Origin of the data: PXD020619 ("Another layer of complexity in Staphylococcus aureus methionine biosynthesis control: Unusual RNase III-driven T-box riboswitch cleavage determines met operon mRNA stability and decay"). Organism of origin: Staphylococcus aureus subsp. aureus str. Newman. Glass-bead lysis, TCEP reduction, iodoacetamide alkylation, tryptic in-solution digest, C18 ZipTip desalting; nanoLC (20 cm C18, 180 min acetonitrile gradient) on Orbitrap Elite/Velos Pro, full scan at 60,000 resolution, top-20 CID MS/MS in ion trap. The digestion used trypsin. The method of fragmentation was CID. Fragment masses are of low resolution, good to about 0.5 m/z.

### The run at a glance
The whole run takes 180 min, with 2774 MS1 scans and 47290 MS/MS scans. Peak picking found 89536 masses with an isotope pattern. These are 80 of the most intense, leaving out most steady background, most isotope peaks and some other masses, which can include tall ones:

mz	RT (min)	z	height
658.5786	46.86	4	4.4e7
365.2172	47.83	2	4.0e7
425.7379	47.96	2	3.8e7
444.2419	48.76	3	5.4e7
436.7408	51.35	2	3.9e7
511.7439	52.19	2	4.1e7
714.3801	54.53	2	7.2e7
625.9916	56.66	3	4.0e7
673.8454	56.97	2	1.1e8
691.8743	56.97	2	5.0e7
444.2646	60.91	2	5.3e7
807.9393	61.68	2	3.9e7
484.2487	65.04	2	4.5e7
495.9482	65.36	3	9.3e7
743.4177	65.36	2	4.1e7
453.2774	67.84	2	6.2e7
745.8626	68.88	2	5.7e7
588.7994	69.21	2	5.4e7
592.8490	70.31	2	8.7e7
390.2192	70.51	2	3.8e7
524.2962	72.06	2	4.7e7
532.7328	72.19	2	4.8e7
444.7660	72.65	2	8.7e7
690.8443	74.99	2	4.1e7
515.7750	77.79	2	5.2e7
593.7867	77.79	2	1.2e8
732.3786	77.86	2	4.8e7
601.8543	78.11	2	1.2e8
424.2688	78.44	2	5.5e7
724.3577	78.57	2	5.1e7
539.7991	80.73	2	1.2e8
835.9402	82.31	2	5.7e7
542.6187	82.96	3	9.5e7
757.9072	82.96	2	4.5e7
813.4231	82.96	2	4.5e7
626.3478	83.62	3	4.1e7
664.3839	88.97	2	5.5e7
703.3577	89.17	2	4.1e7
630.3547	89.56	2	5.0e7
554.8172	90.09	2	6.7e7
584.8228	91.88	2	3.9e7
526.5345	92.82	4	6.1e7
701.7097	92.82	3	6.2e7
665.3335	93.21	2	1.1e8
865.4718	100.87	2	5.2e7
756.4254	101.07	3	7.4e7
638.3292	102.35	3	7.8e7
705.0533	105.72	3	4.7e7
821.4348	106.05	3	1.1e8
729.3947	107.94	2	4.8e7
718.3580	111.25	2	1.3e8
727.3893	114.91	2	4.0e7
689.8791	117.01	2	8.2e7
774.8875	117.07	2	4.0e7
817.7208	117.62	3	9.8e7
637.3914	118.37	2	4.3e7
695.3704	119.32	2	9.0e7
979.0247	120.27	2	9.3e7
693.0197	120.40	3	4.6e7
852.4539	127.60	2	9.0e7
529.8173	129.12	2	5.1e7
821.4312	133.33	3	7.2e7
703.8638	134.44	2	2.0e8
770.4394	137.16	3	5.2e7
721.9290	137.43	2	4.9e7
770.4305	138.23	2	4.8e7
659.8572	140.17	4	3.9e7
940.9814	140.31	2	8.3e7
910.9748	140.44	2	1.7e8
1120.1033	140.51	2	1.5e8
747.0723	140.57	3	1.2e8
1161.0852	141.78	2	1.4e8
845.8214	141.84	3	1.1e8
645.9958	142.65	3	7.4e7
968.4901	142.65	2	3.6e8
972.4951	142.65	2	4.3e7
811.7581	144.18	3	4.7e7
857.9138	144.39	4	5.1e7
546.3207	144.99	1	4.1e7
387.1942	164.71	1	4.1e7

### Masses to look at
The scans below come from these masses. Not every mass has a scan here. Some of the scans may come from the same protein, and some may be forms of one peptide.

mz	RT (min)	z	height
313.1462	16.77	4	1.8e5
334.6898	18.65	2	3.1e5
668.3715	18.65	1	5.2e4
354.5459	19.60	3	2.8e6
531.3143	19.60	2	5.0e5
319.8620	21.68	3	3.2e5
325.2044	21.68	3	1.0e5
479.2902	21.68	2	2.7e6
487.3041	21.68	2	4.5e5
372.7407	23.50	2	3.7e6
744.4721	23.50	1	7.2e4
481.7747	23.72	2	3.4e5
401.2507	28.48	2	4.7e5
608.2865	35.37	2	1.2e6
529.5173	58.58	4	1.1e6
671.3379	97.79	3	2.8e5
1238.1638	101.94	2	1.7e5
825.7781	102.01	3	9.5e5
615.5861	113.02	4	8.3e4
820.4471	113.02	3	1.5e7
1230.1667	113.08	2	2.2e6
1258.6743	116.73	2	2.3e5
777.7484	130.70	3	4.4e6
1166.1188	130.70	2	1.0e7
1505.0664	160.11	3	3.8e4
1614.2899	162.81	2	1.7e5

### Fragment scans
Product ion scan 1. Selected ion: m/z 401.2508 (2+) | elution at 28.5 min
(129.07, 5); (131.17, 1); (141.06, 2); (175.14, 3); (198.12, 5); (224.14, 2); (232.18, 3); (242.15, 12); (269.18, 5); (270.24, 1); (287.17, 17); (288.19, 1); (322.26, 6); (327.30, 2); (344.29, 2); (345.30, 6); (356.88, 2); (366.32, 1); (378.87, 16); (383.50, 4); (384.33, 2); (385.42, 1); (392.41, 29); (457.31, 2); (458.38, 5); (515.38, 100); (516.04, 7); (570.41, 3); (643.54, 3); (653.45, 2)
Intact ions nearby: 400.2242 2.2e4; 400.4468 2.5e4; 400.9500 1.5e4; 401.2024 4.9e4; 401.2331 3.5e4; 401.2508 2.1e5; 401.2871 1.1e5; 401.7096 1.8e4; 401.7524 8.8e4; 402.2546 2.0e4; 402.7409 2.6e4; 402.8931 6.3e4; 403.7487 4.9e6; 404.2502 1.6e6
ID: (+57.02)-TKGILGR, probability 0.85; else none of these, probability 0.15
Protein: Large ribosomal subunit protein uL3 (rplC, A6QJ92)
Ions assigned:
y1 175.14
y2 232.18
y3 345.30
y4 458.38
y5 515.38
y6 643.54
y6²⁺ 322.26
b2 287.17
b3 344.29
b4 457.31
b5 570.41
b2-H2O 269.18
a1 131.17
parent-H2O²⁺ 392.41

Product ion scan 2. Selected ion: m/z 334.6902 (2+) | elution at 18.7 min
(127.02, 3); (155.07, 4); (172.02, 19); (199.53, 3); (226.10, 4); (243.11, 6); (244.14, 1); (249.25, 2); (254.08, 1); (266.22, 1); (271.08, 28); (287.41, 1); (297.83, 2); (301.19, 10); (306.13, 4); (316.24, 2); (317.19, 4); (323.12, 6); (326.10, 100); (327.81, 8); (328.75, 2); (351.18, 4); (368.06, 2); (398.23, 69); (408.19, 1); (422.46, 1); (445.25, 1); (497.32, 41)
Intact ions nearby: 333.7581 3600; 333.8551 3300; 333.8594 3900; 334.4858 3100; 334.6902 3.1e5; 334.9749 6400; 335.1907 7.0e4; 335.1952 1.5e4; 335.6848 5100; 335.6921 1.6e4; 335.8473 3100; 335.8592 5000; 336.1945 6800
ID: GNVPGPK, probability 0.99
Protein: Large ribosomal subunit protein uL3 (rplC, A6QJ92)
Ions assigned:
y3 301.19
y4 398.23
y4²⁺ 199.53
y5 497.32
y5²⁺ 249.25
y6²⁺ 306.13
b2 172.02
b3 271.08
b4 368.06
y2-H2O 226.10
b2-NH3 155.07
b4-NH3 351.18
a3 243.11
parent-H2O²⁺ 326.10

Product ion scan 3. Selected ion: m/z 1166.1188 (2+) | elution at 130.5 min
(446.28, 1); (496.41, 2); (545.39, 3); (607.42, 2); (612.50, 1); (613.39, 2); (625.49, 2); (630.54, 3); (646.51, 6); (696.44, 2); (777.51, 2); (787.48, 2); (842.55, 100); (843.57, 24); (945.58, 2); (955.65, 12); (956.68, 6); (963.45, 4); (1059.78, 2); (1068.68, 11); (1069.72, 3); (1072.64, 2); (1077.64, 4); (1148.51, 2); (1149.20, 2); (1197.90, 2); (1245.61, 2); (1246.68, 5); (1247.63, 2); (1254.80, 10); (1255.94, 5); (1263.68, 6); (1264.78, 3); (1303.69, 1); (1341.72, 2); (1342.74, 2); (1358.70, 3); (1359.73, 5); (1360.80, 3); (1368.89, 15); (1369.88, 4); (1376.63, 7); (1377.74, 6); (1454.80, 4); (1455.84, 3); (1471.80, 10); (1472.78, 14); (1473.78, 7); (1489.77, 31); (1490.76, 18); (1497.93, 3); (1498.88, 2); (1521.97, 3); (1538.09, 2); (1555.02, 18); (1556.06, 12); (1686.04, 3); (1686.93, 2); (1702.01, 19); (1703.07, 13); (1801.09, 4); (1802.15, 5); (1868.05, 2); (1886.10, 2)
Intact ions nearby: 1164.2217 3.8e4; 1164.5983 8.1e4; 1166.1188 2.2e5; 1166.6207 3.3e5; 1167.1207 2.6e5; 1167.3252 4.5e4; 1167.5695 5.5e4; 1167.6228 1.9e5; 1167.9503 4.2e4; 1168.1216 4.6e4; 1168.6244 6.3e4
ID: IGMTQVFGENGELIPVTVVEAK, probability 0.99
Protein: Large ribosomal subunit protein uL3 (rplC, A6QJ92)
Ions assigned:
y4 446.28
y5 545.39
y6 646.51
y8 842.55
y9 955.65
y10 1068.68
y12 1254.80
y13 1368.89
y14 1497.93
y15 1555.02
y16 1702.01
y17 1801.09
b6 630.54
b7 777.51
b9 963.45
b10 1077.64
b12 1263.68
b13 1376.63
b14 1489.77
b16 1686.04
b18 1886.10
b6-NH3 613.39
b9-H2O 945.58
b12-H2O 1245.61
b12-NH3 1246.68
b13-H2O 1358.70
b13-NH3 1359.73
b14-H2O 1471.80
b14-NH3 1472.78
b18-H2O 1868.05
y8 iso1 843.57
y9 iso1 956.68
y10 iso1 1069.72
b12-NH3 iso1 1247.63
y12 iso1 1255.94
b12 iso1 1264.78
b13-NH3 iso1 1360.80
y13 iso1 1369.88
b13 iso1 1377.74
b14-NH3 iso1 1473.78
b14 iso1 1490.76
y14 iso1 1498.88
y15 iso1 1556.06
b16 iso1 1686.93
y16 iso1 1703.07
y17 iso1 1802.15

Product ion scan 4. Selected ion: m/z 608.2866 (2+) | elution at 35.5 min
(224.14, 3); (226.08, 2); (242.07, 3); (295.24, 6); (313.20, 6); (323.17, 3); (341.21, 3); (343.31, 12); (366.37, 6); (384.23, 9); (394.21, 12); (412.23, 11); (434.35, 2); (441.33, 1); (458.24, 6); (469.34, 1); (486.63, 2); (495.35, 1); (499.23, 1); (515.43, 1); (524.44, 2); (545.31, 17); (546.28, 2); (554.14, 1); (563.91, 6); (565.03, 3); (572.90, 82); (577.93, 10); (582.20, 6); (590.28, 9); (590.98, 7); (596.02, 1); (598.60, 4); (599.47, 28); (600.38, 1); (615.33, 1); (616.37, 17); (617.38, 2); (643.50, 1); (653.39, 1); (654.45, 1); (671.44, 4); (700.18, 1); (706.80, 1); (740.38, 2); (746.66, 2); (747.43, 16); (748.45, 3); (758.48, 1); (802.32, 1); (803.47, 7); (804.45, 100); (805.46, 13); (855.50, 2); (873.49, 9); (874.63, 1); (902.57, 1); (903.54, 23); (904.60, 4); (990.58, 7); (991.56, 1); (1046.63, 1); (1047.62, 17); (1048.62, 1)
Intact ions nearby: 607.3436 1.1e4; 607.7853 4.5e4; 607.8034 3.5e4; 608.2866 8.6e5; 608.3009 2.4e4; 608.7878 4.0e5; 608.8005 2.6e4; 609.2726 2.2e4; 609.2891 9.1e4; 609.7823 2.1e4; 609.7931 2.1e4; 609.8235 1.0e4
ID: APGSVGMASDASR(+10.01), probability 0.99
Protein: Large ribosomal subunit protein uL3 (rplC, A6QJ92)
Ions assigned:
y3 343.31
y4 458.24
y5 545.31
y6 616.37
y7 747.43
y8 804.45
y9 903.54
y10 990.58
y11 1047.62
y11²⁺ 524.44
y12²⁺ 572.90
b4 313.20
b5 412.23
b6 469.34
b8 671.44
b9 758.48
b10 873.49
y12-H2O²⁺ 563.91
b4-H2O 295.24
b5-H2O 394.21
b9-H2O 740.38
b10-H2O 855.50
a5 384.23
parent-H2O²⁺ 599.47
y5 iso1 546.28
y6 iso1 617.38
y7 iso1 748.45
y8 iso1 805.46
b10 iso1 874.63
y9 iso1 904.60
y10 iso1 991.56
y11 iso1 1048.62

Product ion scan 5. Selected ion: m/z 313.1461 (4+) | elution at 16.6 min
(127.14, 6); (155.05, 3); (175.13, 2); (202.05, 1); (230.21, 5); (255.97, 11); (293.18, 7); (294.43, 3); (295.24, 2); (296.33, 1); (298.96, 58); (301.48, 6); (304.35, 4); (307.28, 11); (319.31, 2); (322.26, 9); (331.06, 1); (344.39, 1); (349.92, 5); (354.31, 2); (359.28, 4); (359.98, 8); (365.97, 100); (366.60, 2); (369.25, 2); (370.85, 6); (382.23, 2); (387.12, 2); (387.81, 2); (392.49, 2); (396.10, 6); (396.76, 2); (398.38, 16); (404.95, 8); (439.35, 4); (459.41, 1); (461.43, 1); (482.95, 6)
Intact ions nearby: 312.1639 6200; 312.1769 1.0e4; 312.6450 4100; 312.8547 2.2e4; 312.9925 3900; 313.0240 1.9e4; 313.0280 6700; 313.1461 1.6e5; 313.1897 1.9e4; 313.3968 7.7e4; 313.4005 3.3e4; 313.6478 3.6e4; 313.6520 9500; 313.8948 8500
ID: GPMSHGSHFHR, probability 0.99
Protein: Large ribosomal subunit protein uL3 (rplC, A6QJ92)
Ions assigned:
y1 175.13
y4²⁺ 298.96
y6²⁺ 370.85
y7²⁺ 439.35
y8²⁺ 482.95
y8³⁺ 322.26
y9³⁺ 365.97
y10³⁺ 398.38
b2 155.05
b5²⁺ 255.97
y9-H2O³⁺ 359.98
a2 127.14

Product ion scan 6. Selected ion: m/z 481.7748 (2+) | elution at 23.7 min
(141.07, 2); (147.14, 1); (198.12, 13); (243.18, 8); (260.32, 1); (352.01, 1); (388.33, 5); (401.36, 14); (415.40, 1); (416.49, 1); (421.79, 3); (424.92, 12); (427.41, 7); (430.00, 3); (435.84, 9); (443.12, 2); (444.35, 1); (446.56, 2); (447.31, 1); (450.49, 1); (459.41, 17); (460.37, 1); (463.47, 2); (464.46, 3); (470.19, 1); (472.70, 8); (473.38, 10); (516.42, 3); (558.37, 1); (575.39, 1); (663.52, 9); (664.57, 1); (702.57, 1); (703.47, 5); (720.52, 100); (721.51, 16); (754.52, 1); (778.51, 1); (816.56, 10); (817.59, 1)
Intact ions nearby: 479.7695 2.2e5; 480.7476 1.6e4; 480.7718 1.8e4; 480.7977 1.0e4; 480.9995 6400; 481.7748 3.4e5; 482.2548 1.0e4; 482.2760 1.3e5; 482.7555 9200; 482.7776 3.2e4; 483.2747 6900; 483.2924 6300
ID: (+57.02)-GKGFQGAIK, probability 0.80; else none of these, probability 0.20
Protein: Large ribosomal subunit protein uL3 (rplC, A6QJ92), if the peptide is right
Ions assigned:
y2 260.32
y4 388.33
y5 516.42
y6 663.52
y7 720.52
y8²⁺ 424.92
b2 243.18
b5 575.39
b8 816.56
y6 iso1 664.57
y7 iso1 721.51
b8 iso1 817.59

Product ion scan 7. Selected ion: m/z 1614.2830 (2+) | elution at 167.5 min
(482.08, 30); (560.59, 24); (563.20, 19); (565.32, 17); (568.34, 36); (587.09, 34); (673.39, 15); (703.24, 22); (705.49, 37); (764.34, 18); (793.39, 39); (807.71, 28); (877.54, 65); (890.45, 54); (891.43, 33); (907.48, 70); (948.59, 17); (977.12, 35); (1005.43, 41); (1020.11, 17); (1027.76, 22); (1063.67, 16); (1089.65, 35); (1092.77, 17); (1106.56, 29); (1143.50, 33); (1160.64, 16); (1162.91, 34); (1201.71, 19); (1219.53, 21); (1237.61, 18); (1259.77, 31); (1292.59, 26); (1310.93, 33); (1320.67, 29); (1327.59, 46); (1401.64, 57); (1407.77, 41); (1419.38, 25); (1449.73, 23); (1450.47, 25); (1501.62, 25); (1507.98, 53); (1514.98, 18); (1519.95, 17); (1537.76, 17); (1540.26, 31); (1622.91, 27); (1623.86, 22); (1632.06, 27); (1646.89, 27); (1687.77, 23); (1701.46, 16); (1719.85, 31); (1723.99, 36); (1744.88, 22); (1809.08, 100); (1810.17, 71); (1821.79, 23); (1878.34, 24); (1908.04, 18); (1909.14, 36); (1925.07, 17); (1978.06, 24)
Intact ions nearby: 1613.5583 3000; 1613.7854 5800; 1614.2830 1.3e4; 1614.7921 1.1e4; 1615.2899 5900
ID: N(+0.98)VDVDAYEVGQEVSVDTFVAGDVIDVTGVSK, probability 0.40; else NVDVDAYEVGQ(+0.98)EVSVDTFVAGDVIDVTGVSK, probability 0.20; else NVDVDAYEVGQEVSVDTFVAGDVIDVTGVSK at M+1, probability 0.15; else none of these, probability 0.25
Protein: Large ribosomal subunit protein uL3 (rplC, A6QJ92), if the peptide is right
Ions assigned (best match):
y7 705.49
y11 1089.65
y12 1160.64
y13 1259.77
y15 1507.98
y16 1622.91
y18 1809.08
y19 1908.04
y28²⁺ 1449.73
b8 907.48
b10 1063.67
b12 1320.67
b17 1821.79
b8-NH3 890.45
b13-H2O 1401.64
a12 1292.59
b8-NH3 iso1 891.43
y16 iso1 1623.86
y18 iso1 1810.17

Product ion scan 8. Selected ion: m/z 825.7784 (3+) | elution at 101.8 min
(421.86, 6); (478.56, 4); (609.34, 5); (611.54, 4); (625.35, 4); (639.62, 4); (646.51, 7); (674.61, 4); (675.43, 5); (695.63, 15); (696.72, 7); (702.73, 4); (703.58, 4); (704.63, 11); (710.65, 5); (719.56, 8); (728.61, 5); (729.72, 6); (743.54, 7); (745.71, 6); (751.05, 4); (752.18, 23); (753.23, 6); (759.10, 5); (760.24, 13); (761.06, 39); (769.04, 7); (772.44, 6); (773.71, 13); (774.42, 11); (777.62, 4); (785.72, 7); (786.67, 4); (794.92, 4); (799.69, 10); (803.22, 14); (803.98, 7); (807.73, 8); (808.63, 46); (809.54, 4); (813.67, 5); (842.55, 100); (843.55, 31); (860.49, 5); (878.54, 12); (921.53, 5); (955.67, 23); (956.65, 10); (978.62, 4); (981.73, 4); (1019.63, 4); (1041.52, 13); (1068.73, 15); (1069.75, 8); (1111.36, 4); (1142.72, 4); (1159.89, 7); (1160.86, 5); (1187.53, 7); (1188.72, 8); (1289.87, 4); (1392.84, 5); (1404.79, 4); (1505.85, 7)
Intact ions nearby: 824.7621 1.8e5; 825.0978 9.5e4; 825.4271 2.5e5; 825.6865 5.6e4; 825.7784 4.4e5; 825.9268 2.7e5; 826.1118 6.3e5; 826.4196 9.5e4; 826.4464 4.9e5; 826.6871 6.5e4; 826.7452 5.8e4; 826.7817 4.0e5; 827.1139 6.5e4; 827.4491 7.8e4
Relative to scan 3, this peptide measures about 144.09 Da heavier. The peaks in common include scan 3's y6, y8, y9 and y10. Shifted by that mass: that scan's b6 to 774.42 (b7 here), b7 to 921.53 (b8 here).
ID: KIGM(+15.99)TQVFGENGELIPVTVVEAK, probability 0.99
Protein: Large ribosomal subunit protein uL3 (rplC, A6QJ92)
Ions assigned:
y6 646.51
y8 842.55
y8²⁺ 421.86
y9 955.67
y10 1068.73
b6 675.43
b7 774.42
b8 921.53
b9 978.62
b11²⁺ 611.54
b13²⁺ 704.63
b14²⁺ 761.06
b13-H2O²⁺ 695.63
b14-H2O²⁺ 752.18
b15-H2O²⁺ 808.63
y8 iso1 843.55
y9 iso1 956.65
y10 iso1 1069.75

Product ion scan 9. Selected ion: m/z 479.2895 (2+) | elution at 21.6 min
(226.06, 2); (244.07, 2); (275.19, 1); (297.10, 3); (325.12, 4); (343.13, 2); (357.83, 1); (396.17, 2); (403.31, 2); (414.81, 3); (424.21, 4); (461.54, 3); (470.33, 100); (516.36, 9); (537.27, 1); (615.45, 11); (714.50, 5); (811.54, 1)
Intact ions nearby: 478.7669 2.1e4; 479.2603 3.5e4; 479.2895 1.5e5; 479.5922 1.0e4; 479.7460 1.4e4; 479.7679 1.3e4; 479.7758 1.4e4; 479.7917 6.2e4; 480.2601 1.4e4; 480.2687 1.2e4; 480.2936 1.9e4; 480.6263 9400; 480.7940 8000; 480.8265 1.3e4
ID: ENVVLQKK, probability 0.99
Protein: Large ribosomal subunit protein uL3 (rplC, A6QJ92)
Ions assigned:
y2 275.19
y3 403.31
y4 516.36
y5 615.45
y6 714.50
y7²⁺ 414.81
b2 244.07
b3 343.13
b2-H2O 226.06
b3-H2O 325.12
b4-H2O 424.21
b5-H2O 537.27
parent-H2O²⁺ 470.33

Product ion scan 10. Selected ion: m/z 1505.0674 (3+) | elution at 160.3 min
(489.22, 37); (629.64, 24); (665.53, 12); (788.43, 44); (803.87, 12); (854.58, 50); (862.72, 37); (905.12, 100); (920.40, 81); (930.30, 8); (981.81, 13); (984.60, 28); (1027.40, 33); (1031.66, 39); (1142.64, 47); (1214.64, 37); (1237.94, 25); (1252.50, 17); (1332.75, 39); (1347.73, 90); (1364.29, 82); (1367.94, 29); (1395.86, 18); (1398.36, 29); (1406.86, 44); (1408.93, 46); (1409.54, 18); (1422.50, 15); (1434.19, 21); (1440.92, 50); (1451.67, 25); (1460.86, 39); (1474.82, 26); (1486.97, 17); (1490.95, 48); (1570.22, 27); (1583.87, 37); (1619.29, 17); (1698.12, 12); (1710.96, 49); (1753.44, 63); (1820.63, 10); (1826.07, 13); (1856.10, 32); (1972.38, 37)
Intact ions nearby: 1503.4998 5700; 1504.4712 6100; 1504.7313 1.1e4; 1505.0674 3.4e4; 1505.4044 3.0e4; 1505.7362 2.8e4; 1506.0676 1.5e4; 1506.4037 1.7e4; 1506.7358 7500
ID: no reliable match

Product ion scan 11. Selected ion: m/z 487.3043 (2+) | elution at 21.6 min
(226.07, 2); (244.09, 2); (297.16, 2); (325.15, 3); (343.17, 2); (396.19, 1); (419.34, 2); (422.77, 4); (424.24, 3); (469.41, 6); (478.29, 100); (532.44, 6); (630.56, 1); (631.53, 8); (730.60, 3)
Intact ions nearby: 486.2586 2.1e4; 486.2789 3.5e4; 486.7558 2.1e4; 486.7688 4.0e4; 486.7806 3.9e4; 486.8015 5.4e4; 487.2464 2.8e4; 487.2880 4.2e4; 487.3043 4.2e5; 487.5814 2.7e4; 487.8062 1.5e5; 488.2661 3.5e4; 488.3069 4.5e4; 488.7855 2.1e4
Relative to scan 9, the neutral mass is about 16.03 Da heavier. Shared peaks include scan 9's b2 and b3. Shifted by that mass, divided by the ion's charge: scan 9's y3 to 419.34, y4 to 532.44, y5 to 631.53, y6 to 730.60, y7²⁺ to 422.77.
ID: ENVVLQK(+8.01)K(+8.01), probability 0.99
Protein: Large ribosomal subunit protein uL3 (rplC, A6QJ92)
Ions assigned:
y3 419.34
y4 532.44
y5 631.53
y6 730.60
y7²⁺ 422.77
b2 244.09
b3 343.17
b3-H2O 325.15
b4-H2O 424.24
parent-H2O²⁺ 478.29

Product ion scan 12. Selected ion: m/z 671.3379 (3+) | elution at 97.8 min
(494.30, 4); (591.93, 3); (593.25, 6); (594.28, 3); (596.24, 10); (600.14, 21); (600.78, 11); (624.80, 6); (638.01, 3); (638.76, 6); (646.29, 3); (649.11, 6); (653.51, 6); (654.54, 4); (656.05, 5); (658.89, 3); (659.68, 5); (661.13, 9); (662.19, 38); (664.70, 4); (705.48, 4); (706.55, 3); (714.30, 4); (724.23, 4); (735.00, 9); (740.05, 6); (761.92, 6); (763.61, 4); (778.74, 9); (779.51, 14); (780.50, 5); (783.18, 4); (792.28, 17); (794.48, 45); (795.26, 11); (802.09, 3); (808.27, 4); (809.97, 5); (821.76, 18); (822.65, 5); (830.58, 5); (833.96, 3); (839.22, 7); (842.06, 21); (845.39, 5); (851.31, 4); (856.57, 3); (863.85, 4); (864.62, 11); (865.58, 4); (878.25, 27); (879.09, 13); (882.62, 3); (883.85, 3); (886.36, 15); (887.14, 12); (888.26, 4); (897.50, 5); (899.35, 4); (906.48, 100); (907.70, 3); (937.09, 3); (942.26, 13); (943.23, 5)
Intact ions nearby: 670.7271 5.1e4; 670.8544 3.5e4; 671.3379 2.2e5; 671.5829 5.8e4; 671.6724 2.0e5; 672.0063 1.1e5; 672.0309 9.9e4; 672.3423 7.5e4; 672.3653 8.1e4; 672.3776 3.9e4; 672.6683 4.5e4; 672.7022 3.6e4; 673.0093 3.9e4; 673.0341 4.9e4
ID: TVEVDGYNAIQVGFEDKK, probability 0.90
Protein: Large ribosomal subunit protein uL3 (rplC, A6QJ92)
Ions assigned:
y13²⁺ 735.00
y14²⁺ 792.28
y15²⁺ 842.06
y16²⁺ 906.48
b8 878.25
b11²⁺ 596.24
b8 iso1 879.09

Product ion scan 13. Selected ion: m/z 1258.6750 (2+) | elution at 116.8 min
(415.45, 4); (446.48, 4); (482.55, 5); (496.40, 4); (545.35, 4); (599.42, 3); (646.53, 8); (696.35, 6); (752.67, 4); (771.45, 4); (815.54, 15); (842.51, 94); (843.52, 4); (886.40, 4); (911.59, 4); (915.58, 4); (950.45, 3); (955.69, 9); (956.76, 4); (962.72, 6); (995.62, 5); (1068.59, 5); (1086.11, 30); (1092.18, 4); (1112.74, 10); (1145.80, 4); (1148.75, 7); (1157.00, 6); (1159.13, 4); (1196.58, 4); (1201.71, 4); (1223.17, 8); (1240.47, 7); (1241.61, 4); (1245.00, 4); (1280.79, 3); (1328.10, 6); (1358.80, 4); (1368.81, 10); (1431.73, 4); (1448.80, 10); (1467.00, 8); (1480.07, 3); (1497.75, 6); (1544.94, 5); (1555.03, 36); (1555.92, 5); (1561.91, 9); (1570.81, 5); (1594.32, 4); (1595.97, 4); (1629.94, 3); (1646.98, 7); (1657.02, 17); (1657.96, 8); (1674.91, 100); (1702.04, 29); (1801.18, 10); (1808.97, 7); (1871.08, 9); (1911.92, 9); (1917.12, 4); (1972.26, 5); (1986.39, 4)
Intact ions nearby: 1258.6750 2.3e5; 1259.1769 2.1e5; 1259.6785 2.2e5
Compared with scan 8, this peptide measures about 41.02 Da heavier. The peaks in common include that scan's y6, y8 and y9. Shifted by that mass: scan 8's b7 to 815.54, b8 to 962.72.
ID: (+57.02)-KIGMTQVFGENGELIPVTVVEAK, probability 0.60; else none of these, probability 0.40
Protein: Large ribosomal subunit protein uL3 (rplC, A6QJ92), if the peptide is right
Ions assigned:
y4 446.48
y5 545.35
y6 646.53
y8 842.51
y9 955.69
y11²⁺ 599.42
y13 1368.81
y15 1555.03
y16 1702.04
y17 1801.18
b7 815.54
b8 962.72
b10 1148.75
b13 1448.80
b14 1561.91
b15 1674.91
b17 1871.08
b18 1972.26
b13-NH3 1431.73
b14-NH3 1544.94
b15-H2O 1657.02
a15 1646.98
y8 iso1 843.52
y9 iso1 956.76
y15 iso1 1555.92

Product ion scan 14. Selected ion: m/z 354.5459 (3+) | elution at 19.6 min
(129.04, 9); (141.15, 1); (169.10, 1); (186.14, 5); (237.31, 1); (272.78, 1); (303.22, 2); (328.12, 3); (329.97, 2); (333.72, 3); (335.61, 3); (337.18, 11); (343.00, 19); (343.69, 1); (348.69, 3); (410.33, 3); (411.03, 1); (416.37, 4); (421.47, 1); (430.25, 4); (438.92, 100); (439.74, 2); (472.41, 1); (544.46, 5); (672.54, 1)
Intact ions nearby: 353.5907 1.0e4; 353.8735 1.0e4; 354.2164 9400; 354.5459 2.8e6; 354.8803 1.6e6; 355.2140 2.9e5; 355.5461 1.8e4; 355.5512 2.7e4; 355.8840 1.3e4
ID: GKGFQGAIKR, probability 0.99
Protein: Large ribosomal subunit protein uL3 (rplC, A6QJ92)
Ions assigned:
y2 303.22
y3 416.37
y5 544.46
y6 672.54
y6²⁺ 337.18
y7²⁺ 410.33
y8²⁺ 438.92
y9³⁺ 335.61
b2 186.14
parent-H2O³⁺ 348.69

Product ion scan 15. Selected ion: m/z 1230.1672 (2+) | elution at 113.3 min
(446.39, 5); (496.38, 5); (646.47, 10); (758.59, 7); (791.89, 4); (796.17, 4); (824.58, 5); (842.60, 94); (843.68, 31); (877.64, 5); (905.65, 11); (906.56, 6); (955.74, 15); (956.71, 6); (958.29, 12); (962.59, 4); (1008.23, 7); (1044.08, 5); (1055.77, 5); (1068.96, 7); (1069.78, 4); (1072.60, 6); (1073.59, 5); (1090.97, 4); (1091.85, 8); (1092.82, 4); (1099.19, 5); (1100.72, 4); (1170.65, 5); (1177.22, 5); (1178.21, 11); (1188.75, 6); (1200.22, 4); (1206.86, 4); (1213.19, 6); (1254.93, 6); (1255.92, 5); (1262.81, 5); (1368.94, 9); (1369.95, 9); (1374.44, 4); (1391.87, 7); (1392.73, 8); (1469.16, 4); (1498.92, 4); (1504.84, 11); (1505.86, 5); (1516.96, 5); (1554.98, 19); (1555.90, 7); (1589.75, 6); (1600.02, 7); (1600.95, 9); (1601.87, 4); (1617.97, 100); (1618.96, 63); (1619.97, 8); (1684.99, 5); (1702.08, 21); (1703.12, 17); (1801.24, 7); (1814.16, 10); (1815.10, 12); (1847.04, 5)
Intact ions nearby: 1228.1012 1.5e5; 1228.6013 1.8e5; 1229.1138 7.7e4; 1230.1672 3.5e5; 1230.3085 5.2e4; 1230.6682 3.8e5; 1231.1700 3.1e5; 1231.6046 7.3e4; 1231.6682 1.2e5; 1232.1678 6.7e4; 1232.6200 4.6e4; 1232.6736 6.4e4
Against scan 8, the neutral mass is about 15.99 Da lighter. Shared peaks include that scan's y6, y8, y9 and y10. Moved by the same mass: scan 8's b7 to 758.59, b8 to 905.65, b9 to 962.59.
ID: KIGMTQVFGENGELIPVTVVEAK, probability 0.99
Protein: Large ribosomal subunit protein uL3 (rplC, A6QJ92)
Ions assigned:
y4 446.39
y6 646.47
y8 842.60
y9 955.74
y10 1068.96
y12 1254.93
y13 1368.94
y15 1554.98
y16 1702.08
y17 1801.24
b7 758.59
b8 905.65
b9 962.59
b10 1091.85
b12 1262.81
b13 1391.87
b14 1504.84
b15 1617.97
b17 1814.16
b18²⁺ 958.29
y8-H2O 824.58
y16-NH3 1684.99
y21-H2O²⁺ 1100.72
b11-NH3 1188.75
b15-H2O 1600.02
b15-NH3 1600.95
a8 877.64
y8 iso1 843.68
b8 iso1 906.56
y9 iso1 956.71
y10 iso1 1069.78
b10 iso1 1092.82
y12 iso1 1255.92
y13 iso1 1369.95
b13 iso1 1392.73
b14 iso1 1505.86
y15 iso1 1555.90
b15-NH3 iso1 1601.87
b15 iso1 1618.96
y16 iso1 1703.12
b17 iso1 1815.10

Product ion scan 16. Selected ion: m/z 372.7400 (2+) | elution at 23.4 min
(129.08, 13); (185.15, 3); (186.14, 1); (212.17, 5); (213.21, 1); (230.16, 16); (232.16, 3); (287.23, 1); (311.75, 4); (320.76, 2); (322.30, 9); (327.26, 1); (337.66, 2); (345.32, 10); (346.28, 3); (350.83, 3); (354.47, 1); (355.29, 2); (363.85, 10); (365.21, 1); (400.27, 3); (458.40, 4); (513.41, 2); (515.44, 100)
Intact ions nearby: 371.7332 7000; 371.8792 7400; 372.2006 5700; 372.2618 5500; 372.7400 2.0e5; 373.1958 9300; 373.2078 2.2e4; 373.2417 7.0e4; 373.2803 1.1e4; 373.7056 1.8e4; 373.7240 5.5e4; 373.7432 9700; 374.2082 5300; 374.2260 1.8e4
Against scan 1, the neutral mass is about 57.02 Da lighter. Recurring here: scan 1's y2, y3, y4, y5 and y6²⁺. Moved by the same mass: scan 1's b2 to 230.16, b3 to 287.23, b4 to 400.27, b5 to 513.41.
ID: TKGILGR, probability 0.99
Protein: Large ribosomal subunit protein uL3 (rplC, A6QJ92)
Ions assigned:
y2 232.16
y3 345.32
y4 458.40
y5 515.44
y6²⁺ 322.30
b2 230.16
b3 287.23
b4 400.27
b5 513.41
b2-H2O 212.17
parent-H2O²⁺ 363.85

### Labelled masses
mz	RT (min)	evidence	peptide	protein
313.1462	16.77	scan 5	GPMSHGSHFHR	rplC
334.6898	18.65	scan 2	GNVPGPK	rplC
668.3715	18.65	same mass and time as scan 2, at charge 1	GNVPGPK	rplC
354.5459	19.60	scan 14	GKGFQGAIKR	rplC
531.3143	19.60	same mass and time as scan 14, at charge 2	GKGFQGAIKR	rplC
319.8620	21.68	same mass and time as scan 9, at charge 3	ENVVLQKK	rplC
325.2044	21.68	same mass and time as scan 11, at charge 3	ENVVLQK(+8.01)K(+8.01)	rplC
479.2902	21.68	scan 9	ENVVLQKK	rplC
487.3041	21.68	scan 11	ENVVLQK(+8.01)K(+8.01)	rplC
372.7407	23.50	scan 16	TKGILGR	rplC
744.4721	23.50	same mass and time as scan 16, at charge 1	TKGILGR	rplC
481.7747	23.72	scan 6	(+57.02)-GKGFQGAIK (uncertain)	rplC, if the peptide is right
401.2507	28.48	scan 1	(+57.02)-TKGILGR	rplC
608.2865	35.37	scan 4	APGSVGMASDASR(+10.01)	rplC
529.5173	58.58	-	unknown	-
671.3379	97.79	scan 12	TVEVDGYNAIQVGFEDKK	rplC
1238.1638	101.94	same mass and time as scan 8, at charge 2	KIGM(+15.99)TQVFGENGELIPVTVVEAK	rplC
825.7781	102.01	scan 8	KIGM(+15.99)TQVFGENGELIPVTVVEAK	rplC
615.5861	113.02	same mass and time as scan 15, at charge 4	KIGMTQVFGENGELIPVTVVEAK	rplC
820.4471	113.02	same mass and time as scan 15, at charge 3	KIGMTQVFGENGELIPVTVVEAK	rplC
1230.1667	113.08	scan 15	KIGMTQVFGENGELIPVTVVEAK	rplC
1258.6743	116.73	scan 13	(+57.02)-KIGMTQVFGENGELIPVTVVEAK (uncertain)	rplC, if the peptide is right
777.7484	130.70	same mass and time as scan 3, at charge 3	IGMTQVFGENGELIPVTVVEAK	rplC
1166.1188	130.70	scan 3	IGMTQVFGENGELIPVTVVEAK	rplC
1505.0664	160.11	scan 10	unknown	-
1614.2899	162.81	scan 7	N(+0.98)VDVDAYEVGQEVSVDTFVAGDVIDVTGVSK (only a guess)	rplC, if the peptide is right

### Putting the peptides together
- Scans 1, 2, 3, 4, 5, 8, 9, 11, 12, 14, 15 and 16: 9 peptides of Large ribosomal subunit protein uL3 (rplC, A6QJ92). These scans cover residues 2-57, 124-133, 139-162 and 199-205 of its 220 residues. Scans 6, 7 and 13 may belong here too.